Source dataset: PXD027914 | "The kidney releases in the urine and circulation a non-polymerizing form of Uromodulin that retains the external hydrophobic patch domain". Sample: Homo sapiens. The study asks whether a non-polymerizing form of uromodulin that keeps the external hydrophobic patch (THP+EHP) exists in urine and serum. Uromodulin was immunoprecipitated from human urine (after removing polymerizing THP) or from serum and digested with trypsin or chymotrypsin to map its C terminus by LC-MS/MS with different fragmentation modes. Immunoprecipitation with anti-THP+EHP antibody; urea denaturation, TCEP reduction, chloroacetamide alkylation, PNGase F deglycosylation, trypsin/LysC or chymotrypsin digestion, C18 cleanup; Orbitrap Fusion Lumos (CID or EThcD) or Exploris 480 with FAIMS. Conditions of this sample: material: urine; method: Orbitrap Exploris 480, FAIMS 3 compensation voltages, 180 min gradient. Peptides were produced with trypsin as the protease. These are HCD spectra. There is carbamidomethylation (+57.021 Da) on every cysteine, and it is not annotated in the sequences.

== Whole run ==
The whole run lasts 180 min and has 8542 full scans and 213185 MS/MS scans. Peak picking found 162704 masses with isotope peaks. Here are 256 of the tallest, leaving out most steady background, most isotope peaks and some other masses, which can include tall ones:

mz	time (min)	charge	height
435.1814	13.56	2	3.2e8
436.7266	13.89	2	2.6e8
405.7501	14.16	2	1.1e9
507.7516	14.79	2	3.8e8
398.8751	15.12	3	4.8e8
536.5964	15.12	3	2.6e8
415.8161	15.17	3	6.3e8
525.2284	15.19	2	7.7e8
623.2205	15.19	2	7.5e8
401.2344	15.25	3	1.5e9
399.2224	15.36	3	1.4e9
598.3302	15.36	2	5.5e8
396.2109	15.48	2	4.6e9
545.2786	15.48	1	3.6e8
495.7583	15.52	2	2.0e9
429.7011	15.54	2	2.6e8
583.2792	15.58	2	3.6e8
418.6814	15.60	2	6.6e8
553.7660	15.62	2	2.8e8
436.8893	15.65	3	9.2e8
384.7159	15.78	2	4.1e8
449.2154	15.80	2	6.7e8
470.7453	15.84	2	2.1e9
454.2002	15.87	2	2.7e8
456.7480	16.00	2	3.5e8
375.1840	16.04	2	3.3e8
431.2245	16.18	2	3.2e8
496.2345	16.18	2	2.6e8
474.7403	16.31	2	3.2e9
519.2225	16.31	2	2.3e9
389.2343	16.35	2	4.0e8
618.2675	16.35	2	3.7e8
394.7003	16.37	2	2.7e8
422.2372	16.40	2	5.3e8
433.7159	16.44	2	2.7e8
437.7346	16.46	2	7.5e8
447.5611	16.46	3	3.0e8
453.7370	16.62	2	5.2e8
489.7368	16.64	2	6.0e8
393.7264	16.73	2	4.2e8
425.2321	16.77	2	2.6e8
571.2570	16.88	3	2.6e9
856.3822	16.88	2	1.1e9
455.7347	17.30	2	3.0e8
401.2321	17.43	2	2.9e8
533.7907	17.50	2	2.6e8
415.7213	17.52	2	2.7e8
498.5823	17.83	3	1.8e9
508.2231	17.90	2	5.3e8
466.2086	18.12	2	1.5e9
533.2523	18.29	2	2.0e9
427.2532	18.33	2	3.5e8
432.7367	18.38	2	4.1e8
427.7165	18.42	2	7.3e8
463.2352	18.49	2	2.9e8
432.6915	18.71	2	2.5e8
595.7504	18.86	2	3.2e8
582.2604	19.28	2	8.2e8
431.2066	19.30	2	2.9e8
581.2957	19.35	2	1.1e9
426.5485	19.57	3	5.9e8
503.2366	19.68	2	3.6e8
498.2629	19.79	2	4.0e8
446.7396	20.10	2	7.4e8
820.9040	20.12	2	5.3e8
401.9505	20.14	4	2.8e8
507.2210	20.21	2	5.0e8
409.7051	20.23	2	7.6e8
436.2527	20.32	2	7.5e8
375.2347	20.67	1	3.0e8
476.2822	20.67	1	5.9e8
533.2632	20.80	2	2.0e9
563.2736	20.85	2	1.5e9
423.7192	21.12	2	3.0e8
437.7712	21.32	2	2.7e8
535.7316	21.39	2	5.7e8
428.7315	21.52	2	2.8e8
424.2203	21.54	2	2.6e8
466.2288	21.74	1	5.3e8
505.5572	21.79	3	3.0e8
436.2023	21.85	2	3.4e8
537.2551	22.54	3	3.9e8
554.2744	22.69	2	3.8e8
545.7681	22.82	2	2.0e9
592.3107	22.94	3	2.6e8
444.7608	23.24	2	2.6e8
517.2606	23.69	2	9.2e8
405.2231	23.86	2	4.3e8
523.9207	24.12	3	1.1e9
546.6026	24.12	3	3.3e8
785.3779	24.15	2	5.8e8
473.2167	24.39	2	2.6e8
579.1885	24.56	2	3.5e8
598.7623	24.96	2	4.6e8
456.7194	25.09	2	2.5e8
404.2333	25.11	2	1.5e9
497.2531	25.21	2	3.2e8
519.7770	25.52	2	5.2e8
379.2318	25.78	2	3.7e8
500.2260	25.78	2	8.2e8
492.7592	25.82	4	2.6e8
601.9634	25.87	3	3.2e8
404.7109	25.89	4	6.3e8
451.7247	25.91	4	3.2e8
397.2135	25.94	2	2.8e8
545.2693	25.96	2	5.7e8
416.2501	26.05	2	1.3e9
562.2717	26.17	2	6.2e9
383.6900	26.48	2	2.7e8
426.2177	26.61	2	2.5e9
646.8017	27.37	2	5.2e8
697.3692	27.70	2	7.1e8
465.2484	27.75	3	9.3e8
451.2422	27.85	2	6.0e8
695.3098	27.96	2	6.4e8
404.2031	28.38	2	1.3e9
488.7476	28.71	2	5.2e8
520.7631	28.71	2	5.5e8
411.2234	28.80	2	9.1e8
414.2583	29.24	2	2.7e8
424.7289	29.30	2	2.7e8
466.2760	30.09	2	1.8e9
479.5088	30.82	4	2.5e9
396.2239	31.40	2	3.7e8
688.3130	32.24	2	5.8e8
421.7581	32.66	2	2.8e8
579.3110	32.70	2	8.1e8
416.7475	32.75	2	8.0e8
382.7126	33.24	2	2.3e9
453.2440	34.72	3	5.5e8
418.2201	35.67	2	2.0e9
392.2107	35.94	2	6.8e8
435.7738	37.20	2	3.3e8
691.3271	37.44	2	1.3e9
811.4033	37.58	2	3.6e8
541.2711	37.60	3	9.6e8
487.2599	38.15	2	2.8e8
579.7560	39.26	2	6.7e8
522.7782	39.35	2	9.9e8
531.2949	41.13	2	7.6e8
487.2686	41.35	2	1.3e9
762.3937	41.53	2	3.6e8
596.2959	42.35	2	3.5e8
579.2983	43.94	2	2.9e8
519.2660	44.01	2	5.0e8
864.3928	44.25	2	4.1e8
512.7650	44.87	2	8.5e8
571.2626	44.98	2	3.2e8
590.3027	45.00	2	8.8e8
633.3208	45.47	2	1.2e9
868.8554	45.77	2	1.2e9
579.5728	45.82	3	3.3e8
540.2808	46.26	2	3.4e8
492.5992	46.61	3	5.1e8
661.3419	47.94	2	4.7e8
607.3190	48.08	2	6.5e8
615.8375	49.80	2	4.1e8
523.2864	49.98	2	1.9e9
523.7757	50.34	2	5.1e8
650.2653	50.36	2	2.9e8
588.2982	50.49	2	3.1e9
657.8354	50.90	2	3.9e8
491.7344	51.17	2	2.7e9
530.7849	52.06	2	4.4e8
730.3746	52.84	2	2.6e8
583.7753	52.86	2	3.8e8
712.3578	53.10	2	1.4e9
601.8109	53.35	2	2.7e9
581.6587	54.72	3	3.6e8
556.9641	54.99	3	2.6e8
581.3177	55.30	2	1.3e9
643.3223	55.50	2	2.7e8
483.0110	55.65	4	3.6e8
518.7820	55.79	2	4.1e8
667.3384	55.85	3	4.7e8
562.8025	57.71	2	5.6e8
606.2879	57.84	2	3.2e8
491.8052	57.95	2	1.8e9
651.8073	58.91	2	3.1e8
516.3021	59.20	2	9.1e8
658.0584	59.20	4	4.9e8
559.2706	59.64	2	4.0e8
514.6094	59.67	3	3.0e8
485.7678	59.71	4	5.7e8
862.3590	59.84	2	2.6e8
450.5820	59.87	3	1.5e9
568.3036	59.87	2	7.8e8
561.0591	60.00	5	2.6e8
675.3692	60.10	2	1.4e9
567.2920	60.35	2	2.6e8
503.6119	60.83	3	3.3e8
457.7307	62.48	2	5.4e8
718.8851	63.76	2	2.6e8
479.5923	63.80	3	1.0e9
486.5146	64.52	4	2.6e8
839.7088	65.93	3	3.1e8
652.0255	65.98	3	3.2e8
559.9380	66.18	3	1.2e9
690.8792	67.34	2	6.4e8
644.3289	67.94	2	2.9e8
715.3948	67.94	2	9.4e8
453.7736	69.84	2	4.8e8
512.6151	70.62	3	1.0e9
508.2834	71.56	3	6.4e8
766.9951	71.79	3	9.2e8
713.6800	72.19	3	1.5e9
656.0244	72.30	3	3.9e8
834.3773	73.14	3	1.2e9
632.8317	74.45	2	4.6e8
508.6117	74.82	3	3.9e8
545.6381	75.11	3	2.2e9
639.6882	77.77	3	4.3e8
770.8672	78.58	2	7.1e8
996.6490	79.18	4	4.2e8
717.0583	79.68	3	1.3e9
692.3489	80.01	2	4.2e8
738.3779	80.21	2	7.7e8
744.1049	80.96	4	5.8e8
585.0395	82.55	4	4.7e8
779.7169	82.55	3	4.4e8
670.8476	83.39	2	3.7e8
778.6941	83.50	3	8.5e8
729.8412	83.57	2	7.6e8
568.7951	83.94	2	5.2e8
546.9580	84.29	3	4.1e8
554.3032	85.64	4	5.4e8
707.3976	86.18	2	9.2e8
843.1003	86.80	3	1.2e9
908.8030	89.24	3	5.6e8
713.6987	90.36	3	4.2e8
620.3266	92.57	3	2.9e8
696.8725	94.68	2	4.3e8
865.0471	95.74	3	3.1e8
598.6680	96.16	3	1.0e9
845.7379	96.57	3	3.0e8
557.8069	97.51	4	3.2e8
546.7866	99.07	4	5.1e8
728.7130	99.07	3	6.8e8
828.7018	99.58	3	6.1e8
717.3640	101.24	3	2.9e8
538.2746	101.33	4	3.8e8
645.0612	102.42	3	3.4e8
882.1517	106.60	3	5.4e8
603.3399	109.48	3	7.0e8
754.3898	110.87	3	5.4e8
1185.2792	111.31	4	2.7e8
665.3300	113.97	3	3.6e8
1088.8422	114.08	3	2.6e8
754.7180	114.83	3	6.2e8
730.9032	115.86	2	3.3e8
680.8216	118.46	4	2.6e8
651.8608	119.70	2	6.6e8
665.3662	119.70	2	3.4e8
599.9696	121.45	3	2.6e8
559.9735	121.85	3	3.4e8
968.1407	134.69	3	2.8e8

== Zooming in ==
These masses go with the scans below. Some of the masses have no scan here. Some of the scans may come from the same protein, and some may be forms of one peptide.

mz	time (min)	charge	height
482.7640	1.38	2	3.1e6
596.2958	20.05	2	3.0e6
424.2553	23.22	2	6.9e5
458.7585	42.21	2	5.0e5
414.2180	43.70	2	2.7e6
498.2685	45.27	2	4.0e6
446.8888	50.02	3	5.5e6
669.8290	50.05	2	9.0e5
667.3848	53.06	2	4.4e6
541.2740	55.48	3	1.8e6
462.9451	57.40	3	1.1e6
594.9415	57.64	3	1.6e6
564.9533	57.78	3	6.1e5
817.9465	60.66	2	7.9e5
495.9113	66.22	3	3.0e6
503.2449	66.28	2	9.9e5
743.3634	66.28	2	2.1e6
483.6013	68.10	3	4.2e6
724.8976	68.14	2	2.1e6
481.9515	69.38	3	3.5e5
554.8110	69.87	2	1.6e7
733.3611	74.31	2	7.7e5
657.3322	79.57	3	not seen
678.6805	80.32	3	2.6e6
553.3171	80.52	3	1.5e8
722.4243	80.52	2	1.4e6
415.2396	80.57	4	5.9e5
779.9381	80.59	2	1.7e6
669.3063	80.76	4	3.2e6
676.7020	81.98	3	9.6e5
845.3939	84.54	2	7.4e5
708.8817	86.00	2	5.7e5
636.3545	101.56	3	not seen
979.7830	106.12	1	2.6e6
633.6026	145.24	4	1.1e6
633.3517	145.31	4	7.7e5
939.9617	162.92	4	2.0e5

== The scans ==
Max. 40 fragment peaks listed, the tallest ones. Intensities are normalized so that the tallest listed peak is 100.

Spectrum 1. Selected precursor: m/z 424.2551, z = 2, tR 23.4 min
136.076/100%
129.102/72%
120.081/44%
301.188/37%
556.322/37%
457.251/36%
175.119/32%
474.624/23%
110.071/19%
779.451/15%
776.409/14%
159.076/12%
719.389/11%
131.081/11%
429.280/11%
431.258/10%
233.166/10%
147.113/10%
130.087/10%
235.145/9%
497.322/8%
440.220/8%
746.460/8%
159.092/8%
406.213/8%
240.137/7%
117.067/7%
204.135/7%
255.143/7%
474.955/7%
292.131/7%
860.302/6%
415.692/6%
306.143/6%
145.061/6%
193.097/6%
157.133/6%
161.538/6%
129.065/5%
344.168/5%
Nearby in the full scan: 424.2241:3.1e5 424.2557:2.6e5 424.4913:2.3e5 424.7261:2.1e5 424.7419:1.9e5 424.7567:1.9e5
Fragment annotation: 147.11 = y1, 204.14 = y2, 301.19 = y3, 429.28 = y4, 746.46 = y7, 159.08 = b2, 306.14 = b3, 129.10 = y1-H2O, 130.09 = y1-NH3, 131.08 = a2, 120.08 = imm. F
First choice: TGFLKPGK
Confidence in the match: 0.99

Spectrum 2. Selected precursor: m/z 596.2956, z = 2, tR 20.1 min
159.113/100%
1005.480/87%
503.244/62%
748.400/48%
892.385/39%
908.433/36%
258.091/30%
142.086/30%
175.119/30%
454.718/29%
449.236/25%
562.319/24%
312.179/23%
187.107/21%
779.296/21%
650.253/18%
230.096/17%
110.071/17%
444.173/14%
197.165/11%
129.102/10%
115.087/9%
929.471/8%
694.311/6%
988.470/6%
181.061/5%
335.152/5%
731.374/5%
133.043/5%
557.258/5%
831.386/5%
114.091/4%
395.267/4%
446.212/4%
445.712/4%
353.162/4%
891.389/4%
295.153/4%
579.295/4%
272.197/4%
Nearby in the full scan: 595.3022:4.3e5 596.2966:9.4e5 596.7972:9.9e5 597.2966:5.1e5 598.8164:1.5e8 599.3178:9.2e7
Fragment annotation: 175.12 = y1, 312.18 = y2, 449.24 = y3, 562.32 = y4, 748.40 = y5, 908.43 = y6, 454.72 = y6^2, 1005.48 = y7, 503.24 = y7^2, 187.11 = b2, 295.15 = y2-NH3, 731.37 = y5-NH3, 159.11 = a2, 230.10 = internal PC-CO, 258.09 = internal PC, 694.31 = internal PCWLH, 110.07 = imm. H, 133.04 = imm. C(cam)
First choice: SVPCWLHHR
Confidence in the match: 0.99

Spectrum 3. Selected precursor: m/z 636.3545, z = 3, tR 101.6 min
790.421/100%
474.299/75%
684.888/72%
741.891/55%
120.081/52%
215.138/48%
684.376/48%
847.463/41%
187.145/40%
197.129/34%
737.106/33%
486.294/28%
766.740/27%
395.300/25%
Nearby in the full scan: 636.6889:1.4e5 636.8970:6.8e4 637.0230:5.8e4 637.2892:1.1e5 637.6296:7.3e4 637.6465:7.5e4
Fragment annotation: 474.30 = y8^2, 684.38 = y12^2, 741.89 = y13^2, 790.42 = y14^2, 215.14 = b2, 197.13 = b2-H2O, 187.15 = a2, 120.08 = imm. F
First choice: ITLPDFTGDLRIPHVGR
Confidence in the match: 0.90

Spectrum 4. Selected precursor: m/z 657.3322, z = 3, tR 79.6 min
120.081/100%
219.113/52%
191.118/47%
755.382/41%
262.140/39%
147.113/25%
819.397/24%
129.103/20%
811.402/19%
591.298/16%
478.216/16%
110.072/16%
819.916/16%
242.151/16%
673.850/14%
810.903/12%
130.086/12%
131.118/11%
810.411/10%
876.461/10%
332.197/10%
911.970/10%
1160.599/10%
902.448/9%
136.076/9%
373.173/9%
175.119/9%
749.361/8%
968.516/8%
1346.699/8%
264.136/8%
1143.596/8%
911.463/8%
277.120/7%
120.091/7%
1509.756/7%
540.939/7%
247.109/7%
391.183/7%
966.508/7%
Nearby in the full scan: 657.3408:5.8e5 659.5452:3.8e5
Fragment annotation: 147.11 = y1, 262.14 = y2, 391.18 = y3, 478.22 = y4, 591.30 = y5, 1346.70 = y13, 673.85 = y13^2, 1509.76 = y14, 755.38 = y14^2, 911.97 = y17^2, 219.11 = b2, 332.20 = b3, 129.10 = y1-H2O, 130.09 = y1-NH3, 373.17 = y3-H2O, 810.90 = y15-H2O^2, 191.12 = a2, 120.08 = imm. F, 136.08 = imm. Y, 811.40 = y15-H2O^2 13C
First choice: FAIQ(+0.98)YGTGRVDGILSEDK
Confidence in the match: 0.98

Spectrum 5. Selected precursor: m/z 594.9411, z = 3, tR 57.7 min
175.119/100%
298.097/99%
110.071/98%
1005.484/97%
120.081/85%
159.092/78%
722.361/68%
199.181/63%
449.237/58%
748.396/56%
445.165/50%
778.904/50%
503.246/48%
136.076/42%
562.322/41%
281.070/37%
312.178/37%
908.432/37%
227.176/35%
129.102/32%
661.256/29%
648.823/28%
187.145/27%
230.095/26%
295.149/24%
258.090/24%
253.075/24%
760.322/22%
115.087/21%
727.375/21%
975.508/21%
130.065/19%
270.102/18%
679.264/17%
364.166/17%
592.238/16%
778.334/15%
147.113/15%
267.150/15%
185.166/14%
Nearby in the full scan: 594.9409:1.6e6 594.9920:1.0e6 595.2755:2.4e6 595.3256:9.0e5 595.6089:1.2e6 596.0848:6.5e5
Relative to scan 2, the neutral mass is about 591.22 Da heavier. Recurring here: scan 2's y1, y2, y3, y4, y5, y6, y7 and y7^2. Shifted by that mass: that scan's b2 to 778.33 (b6 here).
Fragment annotation: 175.12 = y1, 312.18 = y2, 449.24 = y3, 562.32 = y4, 748.40 = y5, 908.43 = y6, 1005.48 = y7, 503.25 = y7^2, 298.10 = b2, 445.17 = b3, 592.24 = b4, 679.26 = b5, 778.33 = b6, 295.15 = y2-NH3, 661.26 = b5-H2O, 760.32 = b6-H2O, 270.10 = a2, 230.10 = internal PC-CO, 258.09 = internal PC, 110.07 = imm. H, 120.08 = imm. F, 159.09 = imm. W
First choice: CHFFSVPCWLHHR
Confidence in the match: 0.99

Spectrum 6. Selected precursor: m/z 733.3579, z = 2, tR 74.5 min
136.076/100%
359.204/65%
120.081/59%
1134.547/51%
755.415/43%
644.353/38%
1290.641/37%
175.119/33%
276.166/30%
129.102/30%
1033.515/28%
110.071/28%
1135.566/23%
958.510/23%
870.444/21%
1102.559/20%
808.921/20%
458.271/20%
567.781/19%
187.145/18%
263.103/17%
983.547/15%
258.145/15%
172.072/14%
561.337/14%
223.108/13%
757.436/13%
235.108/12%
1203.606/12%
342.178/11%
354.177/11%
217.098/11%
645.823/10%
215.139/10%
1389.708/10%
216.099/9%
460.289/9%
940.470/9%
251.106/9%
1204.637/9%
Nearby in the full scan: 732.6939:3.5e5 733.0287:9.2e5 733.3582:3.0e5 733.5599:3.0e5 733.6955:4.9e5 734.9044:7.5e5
Fragment annotation: 175.12 = y1, 359.20 = y3, 458.27 = y4, 644.35 = y5, 757.44 = y6, 958.51 = y8, 1102.56 = y10, 1203.61 = y11, 263.10 = b2, 342.18 = y3-NH3, 235.11 = a2, 120.08 = imm. F
First choice: FDTGSSNLWVPSR
Confidence in the match: 0.99

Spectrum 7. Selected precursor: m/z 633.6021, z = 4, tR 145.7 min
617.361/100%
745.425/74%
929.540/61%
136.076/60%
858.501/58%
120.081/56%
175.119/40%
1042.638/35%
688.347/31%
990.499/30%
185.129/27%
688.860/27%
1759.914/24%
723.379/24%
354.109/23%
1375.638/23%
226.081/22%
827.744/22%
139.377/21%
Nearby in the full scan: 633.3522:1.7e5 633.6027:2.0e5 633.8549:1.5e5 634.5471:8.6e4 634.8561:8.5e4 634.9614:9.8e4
Fragment annotation: 175.12 = y1, 617.36 = y5, 745.43 = y6, 858.50 = y7, 929.54 = y8, 1042.64 = y9, 688.35 = b13^2, 185.13 = internal LA, 136.08 = imm. Y
First choice: ITDKGLQYAAQEGLLALQSELLR via the M+1 peak
Confidence in the match: 0.90

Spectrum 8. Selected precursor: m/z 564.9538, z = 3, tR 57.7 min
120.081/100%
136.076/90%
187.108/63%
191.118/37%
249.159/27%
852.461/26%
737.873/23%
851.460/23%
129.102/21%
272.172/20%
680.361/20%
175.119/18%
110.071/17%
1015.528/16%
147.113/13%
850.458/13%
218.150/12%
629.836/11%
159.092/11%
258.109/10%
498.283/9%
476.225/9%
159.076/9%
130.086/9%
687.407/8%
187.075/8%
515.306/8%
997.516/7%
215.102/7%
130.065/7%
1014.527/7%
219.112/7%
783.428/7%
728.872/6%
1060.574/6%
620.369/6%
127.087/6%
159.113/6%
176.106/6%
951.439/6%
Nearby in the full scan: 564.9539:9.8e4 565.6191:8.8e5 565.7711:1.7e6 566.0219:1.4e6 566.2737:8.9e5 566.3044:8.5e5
Fragment annotation: 175.12 = y1, 515.31 = y4, 629.84 = y11^2, 680.36 = y12^2, 737.87 = y13^2, 219.11 = b2, 498.28 = y4-NH3, 783.43 = y6-NH3, 728.87 = y13-H2O^2, 191.12 = a2, 120.08 = imm. F, 159.09 = imm. W
First choice: AFDTGSSNLWVPSRR
Confidence in the match: 0.90

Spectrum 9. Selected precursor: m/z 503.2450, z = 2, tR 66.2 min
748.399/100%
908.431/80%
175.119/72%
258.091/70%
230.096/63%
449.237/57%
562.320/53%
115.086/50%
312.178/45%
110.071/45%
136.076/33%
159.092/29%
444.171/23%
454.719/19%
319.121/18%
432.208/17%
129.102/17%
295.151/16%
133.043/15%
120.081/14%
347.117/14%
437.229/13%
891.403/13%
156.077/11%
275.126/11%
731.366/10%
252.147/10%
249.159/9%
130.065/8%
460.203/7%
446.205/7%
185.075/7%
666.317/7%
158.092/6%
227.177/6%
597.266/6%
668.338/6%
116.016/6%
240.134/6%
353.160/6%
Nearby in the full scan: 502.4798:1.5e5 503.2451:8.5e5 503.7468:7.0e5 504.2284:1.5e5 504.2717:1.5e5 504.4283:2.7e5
Compared with scan 2, this peptide measures about 186.10 Da lighter. Recurring here: scan 2's y1, y2, y3, y4, y5, y6 and y6^2.
Fragment annotation: 175.12 = y1, 312.18 = y2, 449.24 = y3, 562.32 = y4, 748.40 = y5, 908.43 = y6, 454.72 = y6^2, 258.09 = b2, 444.17 = b3, 158.09 = y1-NH3, 295.15 = y2-NH3, 432.21 = y3-NH3, 891.40 = y6-NH3, 446.21 = y6-NH3^2, 230.10 = a2, 275.13 = internal HH, 319.12 = internal CW-CO, 347.12 = internal CW, 437.23 = internal WLH, 460.20 = internal CWL, 110.07 = imm. H, 133.04 = imm. C(cam), 159.09 = imm. W
First choice: PCWLHHR
Confidence in the match: 0.99

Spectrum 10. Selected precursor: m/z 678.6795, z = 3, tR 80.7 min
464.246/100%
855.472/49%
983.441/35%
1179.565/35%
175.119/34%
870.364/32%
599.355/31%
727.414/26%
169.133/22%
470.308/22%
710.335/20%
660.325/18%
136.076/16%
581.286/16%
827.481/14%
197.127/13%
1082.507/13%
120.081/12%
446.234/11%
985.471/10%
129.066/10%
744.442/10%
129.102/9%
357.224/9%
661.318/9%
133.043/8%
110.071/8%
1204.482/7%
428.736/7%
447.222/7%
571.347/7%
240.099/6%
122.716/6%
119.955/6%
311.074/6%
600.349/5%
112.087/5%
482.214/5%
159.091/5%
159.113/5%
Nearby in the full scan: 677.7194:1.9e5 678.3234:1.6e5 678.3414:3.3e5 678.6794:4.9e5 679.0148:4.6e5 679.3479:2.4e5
Fragment annotation: 175.12 = y1, 482.21 = y3, 581.29 = y4, 710.34 = y5, 870.36 = y6, 983.44 = y7, 1082.51 = y8, 1179.57 = y9, 357.22 = b3, 470.31 = b4, 599.36 = b5, 727.41 = b6, 855.47 = b7, 169.13 = internal PV-CO, 197.13 = internal PV, 112.09 = imm. R-NH3, 120.08 = imm. F, 133.04 = imm. C(cam)
First choice: RTVIEQQPVLCEVFCR
Confidence in the match: 0.99

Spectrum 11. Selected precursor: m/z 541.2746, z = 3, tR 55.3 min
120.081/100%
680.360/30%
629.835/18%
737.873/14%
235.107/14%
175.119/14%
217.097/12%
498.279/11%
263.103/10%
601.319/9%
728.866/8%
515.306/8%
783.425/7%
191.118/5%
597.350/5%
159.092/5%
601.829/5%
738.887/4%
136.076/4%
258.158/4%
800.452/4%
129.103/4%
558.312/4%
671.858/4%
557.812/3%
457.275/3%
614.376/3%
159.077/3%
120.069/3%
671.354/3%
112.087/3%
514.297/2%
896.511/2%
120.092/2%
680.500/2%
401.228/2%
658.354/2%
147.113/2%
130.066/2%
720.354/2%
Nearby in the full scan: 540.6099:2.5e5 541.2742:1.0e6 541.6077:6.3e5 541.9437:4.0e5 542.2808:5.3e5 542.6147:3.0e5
Against scan 8, this peptide measures about 71.04 Da lighter. Shared peaks include that scan's y1, y4, y11^2, y12^2 and y13^2.
Fragment annotation: 175.12 = y1, 515.31 = y4, 258.16 = y4^2, 614.38 = y5, 800.45 = y6, 457.28 = y7^2, 514.30 = y8^2, 557.81 = y9^2, 601.32 = y10^2, 629.84 = y11^2, 680.36 = y12^2, 737.87 = y13^2, 263.10 = b2, 401.23 = y3-NH3, 498.28 = y4-NH3, 597.35 = y5-NH3, 783.43 = y6-NH3, 896.51 = y7-NH3, 671.35 = y12-H2O^2, 671.86 = y12-NH3^2, 728.87 = y13-H2O^2, 235.11 = a2, 159.08 = internal TG, 112.09 = imm. R-NH3, 120.08 = imm. F, 159.09 = imm. W, 558.31 = y9^2 13C
First choice: FDTGSSNLWVPSRR
Confidence in the match: 0.99

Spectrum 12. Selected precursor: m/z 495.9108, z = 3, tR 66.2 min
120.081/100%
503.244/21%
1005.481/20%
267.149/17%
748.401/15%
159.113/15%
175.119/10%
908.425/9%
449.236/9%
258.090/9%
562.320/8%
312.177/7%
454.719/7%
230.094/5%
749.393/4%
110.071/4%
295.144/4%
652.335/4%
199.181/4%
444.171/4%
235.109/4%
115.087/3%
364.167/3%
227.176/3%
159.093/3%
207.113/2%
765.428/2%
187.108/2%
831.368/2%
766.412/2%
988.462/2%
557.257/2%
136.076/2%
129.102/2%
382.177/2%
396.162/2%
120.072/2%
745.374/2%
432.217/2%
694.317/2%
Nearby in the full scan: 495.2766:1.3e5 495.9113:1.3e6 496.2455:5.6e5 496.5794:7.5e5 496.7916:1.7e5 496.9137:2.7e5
Against scan 2, the neutral mass is about 294.13 Da heavier. The peaks in common include scan 2's y2, y3, y4, y5, y6, y6^2, y7 and y7^2.
Fragment annotation: 175.12 = y1, 312.18 = y2, 449.24 = y3, 562.32 = y4, 748.40 = y5, 908.43 = y6, 454.72 = y6^2, 1005.48 = y7, 503.24 = y7^2, 295.14 = b2, 382.18 = b3, 988.46 = y7-NH3, 364.17 = b3-H2O, 267.15 = a2, 159.11 = internal SV-CO, 187.11 = internal SV, 207.11 = internal FS-CO, 230.09 = internal PC-CO, 235.11 = internal FS, 258.09 = internal PC, 444.17 = internal PCW, 557.26 = internal PCWL, 694.32 = internal PCWLH, 831.37 = internal PCWLHH, 110.07 = imm. H, 120.08 = imm. F, 159.09 = imm. W
First choice: FFSVPCWLHHR
Confidence in the match: 0.99

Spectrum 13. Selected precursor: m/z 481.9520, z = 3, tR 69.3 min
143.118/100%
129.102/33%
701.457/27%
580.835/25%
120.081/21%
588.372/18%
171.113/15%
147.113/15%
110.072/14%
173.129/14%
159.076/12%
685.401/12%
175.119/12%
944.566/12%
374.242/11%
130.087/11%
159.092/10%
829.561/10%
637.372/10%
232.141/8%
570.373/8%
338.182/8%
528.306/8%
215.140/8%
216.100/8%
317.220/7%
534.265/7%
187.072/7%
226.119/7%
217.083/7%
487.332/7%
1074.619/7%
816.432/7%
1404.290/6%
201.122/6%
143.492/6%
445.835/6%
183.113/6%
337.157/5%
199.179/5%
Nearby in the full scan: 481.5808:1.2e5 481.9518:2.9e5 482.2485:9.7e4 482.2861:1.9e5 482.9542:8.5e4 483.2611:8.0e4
Fragment annotation: 147.11 = y1, 317.22 = y3, 374.24 = y4, 487.33 = y5, 588.37 = y6, 701.46 = y7, 829.56 = y8, 944.57 = y9, 580.84 = y11^2, 637.37 = y12^2, 171.11 = b2, 129.10 = y1-H2O, 130.09 = y1-NH3, 528.31 = y10-H2O^2, 685.40 = y13-NH3^2, 143.12 = a2, 173.13 = internal LS-CO, 183.11 = internal LS-H2O, 201.12 = internal LS, 215.14 = internal LT, 217.08 = internal SE
First choice: GILSEDKLTIGGIK
Confidence in the match: 0.99

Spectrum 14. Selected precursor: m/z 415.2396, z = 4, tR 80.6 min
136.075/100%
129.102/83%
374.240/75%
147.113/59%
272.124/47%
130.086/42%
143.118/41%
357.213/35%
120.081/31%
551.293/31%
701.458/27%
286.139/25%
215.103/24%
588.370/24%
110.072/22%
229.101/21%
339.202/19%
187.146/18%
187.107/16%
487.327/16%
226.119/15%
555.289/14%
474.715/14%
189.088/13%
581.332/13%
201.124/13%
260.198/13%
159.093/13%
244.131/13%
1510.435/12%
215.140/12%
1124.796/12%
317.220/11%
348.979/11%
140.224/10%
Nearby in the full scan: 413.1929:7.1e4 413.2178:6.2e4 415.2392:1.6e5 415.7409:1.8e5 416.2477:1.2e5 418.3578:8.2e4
Against scan 13, this peptide measures about 214.10 Da heavier. Recurring here: scan 13's y1, y3, y4, y5, y6 and y7.
Fragment annotation: 147.11 = y1, 260.20 = y2, 317.22 = y3, 374.24 = y4, 487.33 = y5, 588.37 = y6, 701.46 = y7, 215.10 = b2, 272.12 = b3, 129.10 = y1-H2O, 130.09 = y1-NH3, 357.21 = y4-NH3, 187.11 = a2, 244.13 = a3, 187.15 = internal LT-CO, 201.12 = internal LS, 215.14 = internal LT, 286.14 = internal DGI
First choice: VDGILSEDKLTIGGIK
Confidence in the match: 0.99

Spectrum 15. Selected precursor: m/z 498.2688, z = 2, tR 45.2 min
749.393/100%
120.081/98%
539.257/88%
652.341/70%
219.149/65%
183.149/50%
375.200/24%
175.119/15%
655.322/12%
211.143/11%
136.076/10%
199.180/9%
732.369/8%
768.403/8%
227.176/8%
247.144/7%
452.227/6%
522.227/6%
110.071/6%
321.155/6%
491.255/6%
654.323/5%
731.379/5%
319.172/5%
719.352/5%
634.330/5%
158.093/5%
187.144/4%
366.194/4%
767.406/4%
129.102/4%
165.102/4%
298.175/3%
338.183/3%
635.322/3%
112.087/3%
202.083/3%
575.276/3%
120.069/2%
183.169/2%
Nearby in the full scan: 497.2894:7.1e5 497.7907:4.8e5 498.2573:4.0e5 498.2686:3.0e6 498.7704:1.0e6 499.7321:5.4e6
Fragment annotation: 175.12 = y1, 338.18 = y2, 452.23 = y3, 539.26 = y4, 652.34 = y5, 749.39 = y6, 375.20 = y6^2, 247.14 = b2, 158.09 = y1-NH3, 321.16 = y2-NH3, 522.23 = y4-NH3, 634.33 = y5-H2O, 731.38 = y6-H2O, 732.37 = y6-NH3, 366.19 = y6-H2O^2, 219.15 = a2, 183.15 = internal PL-CO, 202.08 = internal SN, 211.14 = internal PL, 298.18 = internal PLS, 112.09 = imm. R-NH3, 120.08 = imm. F, 136.08 = imm. Y
First choice: FVPLSNYR
Confidence in the match: 0.99

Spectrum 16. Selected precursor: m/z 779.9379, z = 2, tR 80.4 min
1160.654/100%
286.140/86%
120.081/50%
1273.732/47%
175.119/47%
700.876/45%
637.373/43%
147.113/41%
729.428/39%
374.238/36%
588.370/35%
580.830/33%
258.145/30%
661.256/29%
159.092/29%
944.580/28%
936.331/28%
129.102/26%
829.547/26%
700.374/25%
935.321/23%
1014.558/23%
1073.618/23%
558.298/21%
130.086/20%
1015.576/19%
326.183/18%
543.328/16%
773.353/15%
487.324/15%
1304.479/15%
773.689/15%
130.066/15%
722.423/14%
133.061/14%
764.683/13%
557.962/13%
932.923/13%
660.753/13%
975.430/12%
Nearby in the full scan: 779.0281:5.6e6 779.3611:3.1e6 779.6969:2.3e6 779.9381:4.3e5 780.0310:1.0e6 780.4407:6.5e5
Relative to scan 14, this peptide measures about 99.07 Da lighter. The two peak together, so the shorter may have broken off the longer in the ion source. Shared peaks include that scan's y1, y4, y5 and y6.
Fragment annotation: 147.11 = y1, 374.24 = y4, 487.32 = y5, 588.37 = y6, 829.55 = y8, 944.58 = y9, 1073.62 = y10, 1160.65 = y11, 580.83 = y11^2, 1273.73 = y12, 637.37 = y12^2, 722.42 = y14^2, 286.14 = b3, 129.10 = y1-H2O, 130.09 = y1-NH3, 258.15 = a3
First choice: DGILSEDKLTIGGIK
Confidence in the match: 0.99

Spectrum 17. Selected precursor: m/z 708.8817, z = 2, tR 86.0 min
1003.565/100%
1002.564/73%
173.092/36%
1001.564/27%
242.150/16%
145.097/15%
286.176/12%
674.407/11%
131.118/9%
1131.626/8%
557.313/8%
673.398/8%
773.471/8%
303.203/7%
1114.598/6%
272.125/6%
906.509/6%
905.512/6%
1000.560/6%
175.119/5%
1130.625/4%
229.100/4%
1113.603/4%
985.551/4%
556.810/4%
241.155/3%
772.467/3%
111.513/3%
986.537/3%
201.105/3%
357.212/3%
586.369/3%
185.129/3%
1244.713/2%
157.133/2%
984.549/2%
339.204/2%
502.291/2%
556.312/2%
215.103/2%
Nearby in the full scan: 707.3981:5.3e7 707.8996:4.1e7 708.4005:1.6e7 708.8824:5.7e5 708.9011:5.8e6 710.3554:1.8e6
Fragment annotation: none made
First choice: no confident match

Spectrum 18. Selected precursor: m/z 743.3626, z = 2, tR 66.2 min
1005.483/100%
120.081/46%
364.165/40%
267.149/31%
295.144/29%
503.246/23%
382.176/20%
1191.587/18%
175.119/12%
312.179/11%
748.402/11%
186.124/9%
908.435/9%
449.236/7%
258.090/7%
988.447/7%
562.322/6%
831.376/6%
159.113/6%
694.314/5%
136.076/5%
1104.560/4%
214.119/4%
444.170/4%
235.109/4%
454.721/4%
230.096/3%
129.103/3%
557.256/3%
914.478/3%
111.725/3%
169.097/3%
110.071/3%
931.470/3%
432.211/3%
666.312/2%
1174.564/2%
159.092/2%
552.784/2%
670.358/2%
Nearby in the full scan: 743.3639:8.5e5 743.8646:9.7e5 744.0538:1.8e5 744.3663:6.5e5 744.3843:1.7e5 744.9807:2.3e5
The same neutral mass as scan 12, at another charge and at about the same time. Shared peaks include that scan's y2, y3, y4, y5, y6, y6^2, y7 and y7^2.
Fragment annotation: 175.12 = y1, 312.18 = y2, 449.24 = y3, 562.32 = y4, 748.40 = y5, 908.44 = y6, 454.72 = y6^2, 1005.48 = y7, 503.25 = y7^2, 1104.56 = y8, 552.78 = y8^2, 1191.59 = y9, 295.14 = b2, 382.18 = b3, 1174.56 = b9, 432.21 = y3-NH3, 988.45 = y7-NH3, 364.17 = b3-H2O, 267.15 = a2, 230.10 = internal PC-CO, 235.11 = internal FS, 258.09 = internal PC, 444.17 = internal PCW, 557.26 = internal PCWL, 694.31 = internal PCWLH, 831.38 = internal PCWLHH, 110.07 = imm. H, 120.08 = imm. F, 159.09 = imm. W
First choice: FFSVPCWLHHR
Confidence in the match: 0.99

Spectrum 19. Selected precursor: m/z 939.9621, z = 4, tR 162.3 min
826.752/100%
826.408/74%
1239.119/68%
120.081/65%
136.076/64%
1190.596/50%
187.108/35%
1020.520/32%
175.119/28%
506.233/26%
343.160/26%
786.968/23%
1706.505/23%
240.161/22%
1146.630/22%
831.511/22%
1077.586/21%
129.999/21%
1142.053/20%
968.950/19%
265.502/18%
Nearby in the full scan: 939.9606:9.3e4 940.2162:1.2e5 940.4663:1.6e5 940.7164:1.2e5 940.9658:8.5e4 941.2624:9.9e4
Fragment annotation: 175.12 = y1, 1020.52 = y18^2, 1142.05 = y20^2, 1190.60 = y21^2, 1239.12 = y22^2, 826.41 = y22^3, 343.16 = b3, 506.23 = b4, 187.11 = a2, 120.08 = imm. F, 136.08 = imm. Y
First choice: DVQYFGEIGLGTPPQN(+0.98)FTVAFDTGSSNLWVPSRR
Confidence in the match: 0.50
Other candidates: DVQYFGEIGLGTPPQ(+0.98)NFTVAFDTGSSNLWVPSRR (prob. 0.10); another sequence or form (prob. 0.40)

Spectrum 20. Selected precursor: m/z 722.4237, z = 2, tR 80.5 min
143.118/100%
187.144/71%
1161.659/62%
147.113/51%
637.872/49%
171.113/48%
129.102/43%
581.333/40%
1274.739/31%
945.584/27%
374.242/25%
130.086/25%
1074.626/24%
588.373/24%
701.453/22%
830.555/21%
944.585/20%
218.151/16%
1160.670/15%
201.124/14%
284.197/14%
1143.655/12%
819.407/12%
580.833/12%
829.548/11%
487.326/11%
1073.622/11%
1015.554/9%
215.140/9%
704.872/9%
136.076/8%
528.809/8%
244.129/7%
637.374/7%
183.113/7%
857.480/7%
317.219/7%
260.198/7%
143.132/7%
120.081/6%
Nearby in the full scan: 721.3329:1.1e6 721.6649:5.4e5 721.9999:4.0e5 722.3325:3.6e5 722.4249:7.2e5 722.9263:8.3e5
Same neutral mass as scan 13, at another charge, but 11 min later. Shared peaks include scan 13's y4, y5, y6, y7, y8, y9, y11^2 and y12^2.
Fragment annotation: 147.11 = y1, 260.20 = y2, 317.22 = y3, 374.24 = y4, 487.33 = y5, 588.37 = y6, 701.45 = y7, 829.55 = y8, 944.59 = y9, 1073.62 = y10, 1160.67 = y11, 580.83 = y11^2, 637.37 = y12^2, 171.11 = b2, 284.20 = b3, 129.10 = y1-H2O, 130.09 = y1-NH3, 528.81 = y10-NH3^2, 143.12 = a2, 183.11 = internal LS-H2O, 187.14 = internal LT-CO, 201.12 = internal LS, 215.14 = internal LT, 244.13 = internal DK
First choice: GILSEDKLTIGGIK
Confidence in the match: 0.99

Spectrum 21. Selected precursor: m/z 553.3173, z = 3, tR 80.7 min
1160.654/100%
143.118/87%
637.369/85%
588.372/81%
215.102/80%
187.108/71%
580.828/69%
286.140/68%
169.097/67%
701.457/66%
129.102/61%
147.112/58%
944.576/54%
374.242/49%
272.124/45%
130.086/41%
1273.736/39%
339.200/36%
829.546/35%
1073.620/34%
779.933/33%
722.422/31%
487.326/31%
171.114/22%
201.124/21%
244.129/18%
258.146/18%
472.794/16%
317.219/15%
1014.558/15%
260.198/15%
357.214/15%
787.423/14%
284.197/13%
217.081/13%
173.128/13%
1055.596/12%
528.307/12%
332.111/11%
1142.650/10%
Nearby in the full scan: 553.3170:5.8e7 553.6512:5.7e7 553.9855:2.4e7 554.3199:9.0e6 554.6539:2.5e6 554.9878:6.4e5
Same neutral mass as scan 14, in a different charge state and at about the same time. Recurring here: that scan's b3, y1, y2, y3, y4, y5, y6 and y7.
Fragment annotation: 147.11 = y1, 260.20 = y2, 317.22 = y3, 374.24 = y4, 487.33 = y5, 588.37 = y6, 701.46 = y7, 829.55 = y8, 944.58 = y9, 472.79 = y9^2, 1073.62 = y10, 1160.65 = y11, 580.83 = y11^2, 1273.74 = y12, 637.37 = y12^2, 722.42 = y14^2, 779.93 = y15^2, 215.10 = b2, 272.12 = b3, 129.10 = y1-H2O, 130.09 = y1-NH3, 357.21 = y4-NH3, 1055.60 = y10-H2O, 528.31 = y10-H2O^2, 1142.65 = y11-H2O, 187.11 = a2, 244.13 = a3, 143.12 = internal GI-CO, 171.11 = internal GI, 173.13 = internal LS-CO, 201.12 = internal LS, 217.08 = internal SE, 284.20 = internal GIL, 286.14 = internal DGI, 332.11 = internal SED
First choice: VDGILSEDKLTIGGIK
Confidence in the match: 0.99

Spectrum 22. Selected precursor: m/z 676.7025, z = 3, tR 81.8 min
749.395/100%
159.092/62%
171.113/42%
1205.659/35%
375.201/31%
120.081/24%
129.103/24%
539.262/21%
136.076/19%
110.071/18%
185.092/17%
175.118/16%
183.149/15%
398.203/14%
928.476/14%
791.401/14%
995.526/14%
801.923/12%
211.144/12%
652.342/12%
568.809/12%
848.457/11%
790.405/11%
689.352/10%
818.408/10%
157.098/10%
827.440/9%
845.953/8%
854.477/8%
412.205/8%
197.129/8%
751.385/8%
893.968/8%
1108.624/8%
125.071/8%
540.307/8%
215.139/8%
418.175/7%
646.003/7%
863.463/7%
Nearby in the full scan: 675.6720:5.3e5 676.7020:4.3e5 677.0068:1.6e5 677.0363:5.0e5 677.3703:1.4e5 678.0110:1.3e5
Against scan 15, the neutral mass is about 1032.56 Da heavier. Shared peaks include scan 15's y1, y4, y5, y6 and y6^2.
Fragment annotation: 175.12 = y1, 539.26 = y4, 652.34 = y5, 749.40 = y6, 375.20 = y6^2, 848.46 = y7, 995.53 = y8, 1108.62 = y9, 1205.66 = y10, 801.92 = y14^2, 893.97 = y16^2, 171.11 = b2, 845.95 = b17^2, 157.10 = internal PS-CO, 183.15 = internal PI-CO, 185.09 = internal PS, 197.13 = internal VP, 211.14 = internal PI, 398.20 = internal PGDK, 120.08 = imm. F, 136.08 = imm. Y
First choice: LGAPSPGDKPIFVPLSNYR
Confidence in the match: 0.99

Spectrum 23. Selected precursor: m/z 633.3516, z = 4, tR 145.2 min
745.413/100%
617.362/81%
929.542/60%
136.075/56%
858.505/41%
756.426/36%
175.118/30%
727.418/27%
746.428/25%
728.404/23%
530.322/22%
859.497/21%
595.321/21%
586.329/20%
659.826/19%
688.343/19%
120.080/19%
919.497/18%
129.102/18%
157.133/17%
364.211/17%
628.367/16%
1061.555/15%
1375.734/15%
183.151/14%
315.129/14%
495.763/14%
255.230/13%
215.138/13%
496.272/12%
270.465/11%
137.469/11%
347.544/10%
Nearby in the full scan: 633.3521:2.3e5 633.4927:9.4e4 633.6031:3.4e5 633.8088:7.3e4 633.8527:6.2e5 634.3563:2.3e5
Fragment annotation: 175.12 = y1, 530.32 = y4, 617.36 = y5, 745.41 = y6, 858.51 = y7, 929.54 = y8, 215.14 = b2, 628.37 = b6, 756.43 = b7, 919.50 = b8, 495.76 = b9^2, 1061.56 = b10, 595.32 = b11^2, 659.83 = b12^2, 688.34 = b13^2, 727.42 = y6-H2O, 728.40 = y6-NH3, 364.21 = y6-H2O^2, 315.13 = internal QEG, 136.08 = imm. Y
First choice: ITDKGLQYAAQEGLLALQSELLR
Confidence in the match: 0.99

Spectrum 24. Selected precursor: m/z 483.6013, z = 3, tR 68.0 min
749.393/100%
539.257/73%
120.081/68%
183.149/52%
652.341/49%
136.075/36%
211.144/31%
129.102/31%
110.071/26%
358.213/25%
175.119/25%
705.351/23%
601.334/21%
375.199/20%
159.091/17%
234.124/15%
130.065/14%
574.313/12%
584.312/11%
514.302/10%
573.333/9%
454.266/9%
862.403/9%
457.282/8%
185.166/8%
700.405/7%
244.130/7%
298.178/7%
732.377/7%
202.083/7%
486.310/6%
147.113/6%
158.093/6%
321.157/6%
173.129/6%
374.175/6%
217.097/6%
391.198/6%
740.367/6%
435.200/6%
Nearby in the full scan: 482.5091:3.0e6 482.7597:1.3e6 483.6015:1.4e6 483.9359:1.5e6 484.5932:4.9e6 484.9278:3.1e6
Relative to scan 15, the neutral mass is about 453.26 Da heavier. Shared peaks include scan 15's y1, y4, y5, y6 and y6^2. Moved by the same mass: that scan's b2 to 700.41 (b6 here).
Fragment annotation: 175.12 = y1, 539.26 = y4, 652.34 = y5, 749.39 = y6, 375.20 = y6^2, 244.13 = b2, 454.27 = b4, 601.33 = b5, 700.41 = b6, 158.09 = y1-NH3, 321.16 = y2-NH3, 435.20 = y3-NH3, 584.31 = b5-NH3, 183.15 = internal PI-CO, 202.08 = internal SN, 211.14 = internal PI, 298.18 = internal PLS, 358.21 = internal PIF, 457.28 = internal PIFV, 486.31 = internal KPIF, 120.08 = imm. F, 136.08 = imm. Y
First choice: DKPIFVPLSNYR
Confidence in the match: 0.98

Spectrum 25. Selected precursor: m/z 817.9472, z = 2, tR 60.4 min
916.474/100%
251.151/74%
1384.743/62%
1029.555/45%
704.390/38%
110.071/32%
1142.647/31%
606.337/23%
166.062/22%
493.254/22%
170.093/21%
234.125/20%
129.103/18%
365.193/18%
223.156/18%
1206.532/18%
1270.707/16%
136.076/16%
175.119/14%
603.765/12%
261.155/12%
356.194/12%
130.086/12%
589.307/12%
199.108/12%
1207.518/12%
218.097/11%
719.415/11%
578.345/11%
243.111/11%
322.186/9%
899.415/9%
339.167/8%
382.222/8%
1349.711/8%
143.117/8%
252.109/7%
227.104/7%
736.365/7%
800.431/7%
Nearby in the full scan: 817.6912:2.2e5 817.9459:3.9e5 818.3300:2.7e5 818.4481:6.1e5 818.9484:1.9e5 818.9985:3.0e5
Fragment annotation: 175.12 = y1, 704.39 = y6, 916.47 = y8, 1029.56 = y9, 1142.65 = y10, 1270.71 = y11, 1384.74 = y12, 251.15 = b2, 365.19 = b3, 493.25 = b4, 606.34 = b5, 719.42 = b6, 589.31 = b5-NH3, 223.16 = a2, 578.35 = a5, 243.11 = internal NQ, 252.11 = internal HN, 356.19 = internal NQL, 110.07 = imm. H
First choice: LHNQLLPN(+0.98)VTTVER
Confidence in the match: 0.98

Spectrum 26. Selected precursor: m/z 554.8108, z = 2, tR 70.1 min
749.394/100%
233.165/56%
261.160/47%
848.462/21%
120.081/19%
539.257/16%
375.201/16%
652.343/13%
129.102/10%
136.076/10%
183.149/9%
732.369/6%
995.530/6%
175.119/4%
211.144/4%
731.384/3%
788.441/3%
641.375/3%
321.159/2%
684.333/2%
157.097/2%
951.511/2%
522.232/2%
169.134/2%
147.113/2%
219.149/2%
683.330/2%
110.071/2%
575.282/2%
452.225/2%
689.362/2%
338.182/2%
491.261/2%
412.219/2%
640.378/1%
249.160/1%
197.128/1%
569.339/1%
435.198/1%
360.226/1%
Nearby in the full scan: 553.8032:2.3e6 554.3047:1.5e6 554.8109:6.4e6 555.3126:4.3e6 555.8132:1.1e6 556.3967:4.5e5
Against scan 15, this peptide measures about 113.08 Da heavier. Recurring here: that scan's y1, y2, y3, y4, y5, y6 and y6^2. Shifted by that mass: that scan's b2 to 360.23 (b3 here).
Fragment annotation: 175.12 = y1, 338.18 = y2, 452.23 = y3, 539.26 = y4, 652.34 = y5, 749.39 = y6, 375.20 = y6^2, 848.46 = y7, 995.53 = y8, 261.16 = b2, 360.23 = b3, 321.16 = y2-NH3, 435.20 = y3-NH3, 522.23 = y4-NH3, 731.38 = y6-H2O, 732.37 = y6-NH3, 233.17 = a2, 169.13 = internal VP-CO, 183.15 = internal PL-CO, 197.13 = internal VP, 211.14 = internal PL, 412.22 = internal PLSN, 575.28 = internal PLSNY, 120.08 = imm. F, 136.08 = imm. Y
First choice: IFVPLSNYR
Confidence in the match: 0.99

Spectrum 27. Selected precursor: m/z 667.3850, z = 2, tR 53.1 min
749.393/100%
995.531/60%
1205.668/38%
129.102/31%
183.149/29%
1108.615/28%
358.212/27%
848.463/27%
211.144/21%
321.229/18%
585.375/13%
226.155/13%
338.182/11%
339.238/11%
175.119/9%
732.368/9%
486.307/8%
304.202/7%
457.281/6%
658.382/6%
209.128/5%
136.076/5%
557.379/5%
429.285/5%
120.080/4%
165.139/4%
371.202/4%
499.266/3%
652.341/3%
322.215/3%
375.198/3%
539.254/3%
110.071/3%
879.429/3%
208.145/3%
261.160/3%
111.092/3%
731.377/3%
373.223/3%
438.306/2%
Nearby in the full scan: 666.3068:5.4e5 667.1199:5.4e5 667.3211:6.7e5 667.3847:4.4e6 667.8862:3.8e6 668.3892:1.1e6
Against scan 24, this peptide measures about 115.03 Da lighter. Shared peaks include that scan's y1, y4, y5, y6 and y6^2. Shifted by that mass: that scan's b4 to 339.24 (b3 here), b5 to 486.31 (b4 here), b6 to 585.38 (b5 here).
Fragment annotation: 175.12 = y1, 338.18 = y2, 539.25 = y4, 652.34 = y5, 749.39 = y6, 375.20 = y6^2, 848.46 = y7, 995.53 = y8, 1108.62 = y9, 1205.67 = y10, 226.16 = b2, 339.24 = b3, 486.31 = b4, 585.38 = b5, 731.38 = y6-H2O, 732.37 = y6-NH3, 208.15 = b2-H2O, 209.13 = b2-NH3, 321.23 = b3-H2O, 322.22 = b3-NH3, 557.38 = a5, 658.38 = prec-H2O^2, 183.15 = internal PI-CO, 211.14 = internal PI, 261.16 = internal IF, 358.21 = internal PIF, 457.28 = internal PIFV, 120.08 = imm. F, 136.08 = imm. Y
First choice: KPIFVPLSNYR
Confidence in the match: 0.99

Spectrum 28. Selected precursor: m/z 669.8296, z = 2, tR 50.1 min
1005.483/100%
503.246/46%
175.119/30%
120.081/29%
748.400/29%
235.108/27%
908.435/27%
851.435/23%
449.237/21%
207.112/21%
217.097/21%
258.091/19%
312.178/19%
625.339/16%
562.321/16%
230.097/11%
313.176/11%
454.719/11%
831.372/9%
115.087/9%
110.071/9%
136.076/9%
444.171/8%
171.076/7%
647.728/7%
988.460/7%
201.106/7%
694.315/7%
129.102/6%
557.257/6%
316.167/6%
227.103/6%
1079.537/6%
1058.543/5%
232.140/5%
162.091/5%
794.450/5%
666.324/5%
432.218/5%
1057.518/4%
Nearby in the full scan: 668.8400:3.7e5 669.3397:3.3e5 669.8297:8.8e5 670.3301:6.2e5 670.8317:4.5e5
Compared with scan 12, this peptide measures about 147.07 Da lighter. Recurring here: that scan's y2, y3, y4, y5, y6, y6^2, y7 and y7^2. Shifted by that mass: that scan's b3 to 235.11 (b2 here).
Fragment annotation: 175.12 = y1, 312.18 = y2, 449.24 = y3, 562.32 = y4, 748.40 = y5, 908.44 = y6, 454.72 = y6^2, 1005.48 = y7, 503.25 = y7^2, 235.11 = b2, 988.46 = y7-NH3, 217.10 = b2-H2O, 316.17 = b3-H2O, 207.11 = a2, 230.10 = internal PC-CO, 258.09 = internal PC, 444.17 = internal PCW, 557.26 = internal PCWL, 694.32 = internal PCWLH, 831.37 = internal PCWLHH, 110.07 = imm. H, 120.08 = imm. F
First choice: FSVPCWLHHR
Confidence in the match: 0.99

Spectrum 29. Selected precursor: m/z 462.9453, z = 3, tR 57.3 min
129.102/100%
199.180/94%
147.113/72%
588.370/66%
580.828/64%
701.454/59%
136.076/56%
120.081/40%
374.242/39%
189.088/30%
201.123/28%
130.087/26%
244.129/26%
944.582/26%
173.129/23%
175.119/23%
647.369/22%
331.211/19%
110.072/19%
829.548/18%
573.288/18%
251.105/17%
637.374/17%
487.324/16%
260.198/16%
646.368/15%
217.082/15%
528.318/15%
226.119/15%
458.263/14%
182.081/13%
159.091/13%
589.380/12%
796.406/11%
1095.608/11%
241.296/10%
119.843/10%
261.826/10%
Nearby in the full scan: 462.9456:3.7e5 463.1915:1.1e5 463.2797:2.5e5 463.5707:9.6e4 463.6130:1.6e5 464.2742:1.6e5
Relative to scan 20, this peptide measures about 57.02 Da lighter. Shared peaks include that scan's y4, y5, y6, y7, y8, y9, y11^2 and y12^2.
Fragment annotation: 147.11 = y1, 260.20 = y2, 374.24 = y4, 487.32 = y5, 588.37 = y6, 701.45 = y7, 829.55 = y8, 944.58 = y9, 580.83 = y11^2, 637.37 = y12^2, 129.10 = y1-H2O, 130.09 = y1-NH3, 528.32 = y10-H2O^2, 199.18 = a2, 173.13 = internal LS-CO, 189.09 = internal SE-CO, 201.12 = internal LS, 217.08 = internal SE, 244.13 = internal DK, 458.26 = internal DKLT
First choice: ILSEDKLTIGGIK
Confidence in the match: 0.99

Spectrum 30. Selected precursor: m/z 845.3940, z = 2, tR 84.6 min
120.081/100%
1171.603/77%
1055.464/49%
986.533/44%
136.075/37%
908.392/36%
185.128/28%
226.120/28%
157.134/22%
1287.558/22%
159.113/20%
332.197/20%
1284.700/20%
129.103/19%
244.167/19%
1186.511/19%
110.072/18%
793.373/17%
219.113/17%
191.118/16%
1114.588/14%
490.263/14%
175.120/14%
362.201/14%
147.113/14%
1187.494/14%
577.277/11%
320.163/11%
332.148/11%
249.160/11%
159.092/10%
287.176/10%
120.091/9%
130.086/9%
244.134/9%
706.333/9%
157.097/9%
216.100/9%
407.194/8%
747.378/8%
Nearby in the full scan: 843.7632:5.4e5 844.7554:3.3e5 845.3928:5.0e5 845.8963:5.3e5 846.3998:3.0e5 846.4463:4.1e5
Fragment annotation: 147.11 = y1, 362.20 = y3, 490.26 = y4, 706.33 = y6, 793.37 = y7, 908.39 = y8, 1055.46 = y9, 1186.51 = y10, 1287.56 = y11, 185.13 = b2, 332.20 = b3, 129.10 = y1-H2O, 130.09 = y1-NH3, 157.13 = a2, 191.12 = internal AF-CO, 219.11 = internal AF, 320.16 = internal FAT, 120.08 = imm. F
First choice: LAFATMFN(+0.98)SSEQSQK
Confidence in the match: 0.99

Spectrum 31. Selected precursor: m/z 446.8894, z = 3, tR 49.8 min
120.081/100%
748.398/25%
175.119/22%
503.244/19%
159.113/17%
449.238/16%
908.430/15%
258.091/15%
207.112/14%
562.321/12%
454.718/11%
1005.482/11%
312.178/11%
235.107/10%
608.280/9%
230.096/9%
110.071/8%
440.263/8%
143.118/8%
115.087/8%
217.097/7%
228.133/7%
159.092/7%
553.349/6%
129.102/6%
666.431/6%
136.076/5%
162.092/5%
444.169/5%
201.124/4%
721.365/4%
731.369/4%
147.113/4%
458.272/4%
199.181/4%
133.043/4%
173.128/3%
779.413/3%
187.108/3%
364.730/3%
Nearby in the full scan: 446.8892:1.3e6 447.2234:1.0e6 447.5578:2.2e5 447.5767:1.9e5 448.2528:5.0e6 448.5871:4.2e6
The same neutral mass as scan 28, at another charge and at about the same time. Shared peaks include scan 28's y2, y3, y4, y5, y6, y6^2, y7 and y7^2.
Fragment annotation: 175.12 = y1, 312.18 = y2, 449.24 = y3, 562.32 = y4, 748.40 = y5, 908.43 = y6, 454.72 = y6^2, 1005.48 = y7, 503.24 = y7^2, 235.11 = b2, 731.37 = y5-NH3, 217.10 = b2-H2O, 207.11 = a2, 159.11 = internal SV-CO, 187.11 = internal SV, 230.10 = internal PC-CO, 258.09 = internal PC, 444.17 = internal PCW, 110.07 = imm. H, 120.08 = imm. F, 133.04 = imm. C(cam), 159.09 = imm. W
First choice: FSVPCWLHHR
Confidence in the match: 0.99

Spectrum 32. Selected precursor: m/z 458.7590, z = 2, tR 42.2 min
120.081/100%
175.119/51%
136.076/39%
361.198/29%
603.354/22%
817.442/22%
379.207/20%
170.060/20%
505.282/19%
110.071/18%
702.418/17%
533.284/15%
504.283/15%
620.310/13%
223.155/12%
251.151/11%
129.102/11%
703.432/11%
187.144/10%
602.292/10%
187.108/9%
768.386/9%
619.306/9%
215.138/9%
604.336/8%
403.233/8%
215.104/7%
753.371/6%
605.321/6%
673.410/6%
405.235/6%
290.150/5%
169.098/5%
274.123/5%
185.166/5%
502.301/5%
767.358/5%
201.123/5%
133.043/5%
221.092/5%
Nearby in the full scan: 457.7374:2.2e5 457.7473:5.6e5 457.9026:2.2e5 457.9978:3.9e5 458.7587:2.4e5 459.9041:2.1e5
Fragment annotation: 175.12 = y1, 502.30 = y4, 603.35 = y5, 702.42 = y6, 817.44 = y7, 215.10 = b2, 187.11 = a2
First choice: VDVTEVVR
Confidence in the match: 0.99

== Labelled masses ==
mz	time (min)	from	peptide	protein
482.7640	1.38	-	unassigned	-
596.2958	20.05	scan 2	SVPCWLHHR	NAPSA
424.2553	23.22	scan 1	TGFLKPGK	LBP
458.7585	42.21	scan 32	VDVTEVVR	GGT1 (or a close relative)
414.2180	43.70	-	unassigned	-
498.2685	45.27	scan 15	FVPLSNYR	NAPSA
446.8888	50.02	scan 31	FSVPCWLHHR	NAPSA
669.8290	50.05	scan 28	FSVPCWLHHR	NAPSA
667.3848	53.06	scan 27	KPIFVPLSNYR	NAPSA
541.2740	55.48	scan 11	FDTGSSNLWVPSRR	NAPSA
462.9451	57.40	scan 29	ILSEDKLTIGGIK	NAPSA
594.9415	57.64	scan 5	CHFFSVPCWLHHR	NAPSA
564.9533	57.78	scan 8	AFDTGSSNLWVPSRR	NAPSA
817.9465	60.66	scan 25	LHNQLLPN(+0.98)VTTVER	GGT1 (or a close relative)
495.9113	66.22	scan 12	FFSVPCWLHHR	NAPSA
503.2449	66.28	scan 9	PCWLHHR	NAPSA
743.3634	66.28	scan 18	FFSVPCWLHHR	NAPSA
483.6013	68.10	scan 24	DKPIFVPLSNYR	NAPSA
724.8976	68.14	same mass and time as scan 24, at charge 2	DKPIFVPLSNYR	NAPSA
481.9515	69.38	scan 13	GILSEDKLTIGGIK	NAPSA
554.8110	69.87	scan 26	IFVPLSNYR	NAPSA
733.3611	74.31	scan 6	FDTGSSNLWVPSR	NAPSA
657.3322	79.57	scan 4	FAIQ(+0.98)YGTGRVDGILSEDK	NAPSA
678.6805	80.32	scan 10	RTVIEQQPVLCEVFCR	GGT1 (or a close relative)
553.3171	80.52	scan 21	VDGILSEDKLTIGGIK	NAPSA
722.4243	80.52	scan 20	GILSEDKLTIGGIK	NAPSA
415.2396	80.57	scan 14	VDGILSEDKLTIGGIK	NAPSA
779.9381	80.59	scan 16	DGILSEDKLTIGGIK	NAPSA
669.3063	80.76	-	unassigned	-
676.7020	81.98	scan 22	LGAPSPGDKPIFVPLSNYR	NAPSA
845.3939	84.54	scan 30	LAFATMFN(+0.98)SSEQSQK	GGT1
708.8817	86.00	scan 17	unassigned	-
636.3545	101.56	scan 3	ITLPDFTGDLRIPHVGR	LBP
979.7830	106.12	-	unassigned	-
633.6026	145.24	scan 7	ITDKGLQYAAQEGLLALQSELLR via the M+1 peak	LBP
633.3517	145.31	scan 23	ITDKGLQYAAQEGLLALQSELLR	LBP
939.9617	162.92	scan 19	DVQYFGEIGLGTPPQN(+0.98)FTVAFDTGSSNLWVPSRR (only a guess)	NAPSA, if the peptide is right

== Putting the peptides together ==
- Scans 1, 3, 7 and 23: 3 peptides of Lipopolysaccharide-binding protein (LBP, P18428). These scans cover residues 34-73 and 399-406 of its 481 residues.
- Scans 2, 4, 5, 6, 8, 9, 11, 12, 13, 14, 15, 16, 18, 20, 21, 22, 24, 26, 27, 28, 29 and 31: 18 peptides of Napsin-A (NAPSA, O96009). These scans cover residues 56-74, 94-121 and 137-161 of its 420 residues. Scan 19 may belong here too.
- Scans 10, 25, 30 and 32: 4 peptides of Glutathione hydrolase 1 proenzyme (GGT1, P19440). These scans cover residues 113-127, 182-197, 336-343 and 504-517 of its 569 residues. 3 of the peptides could also come from a close relative.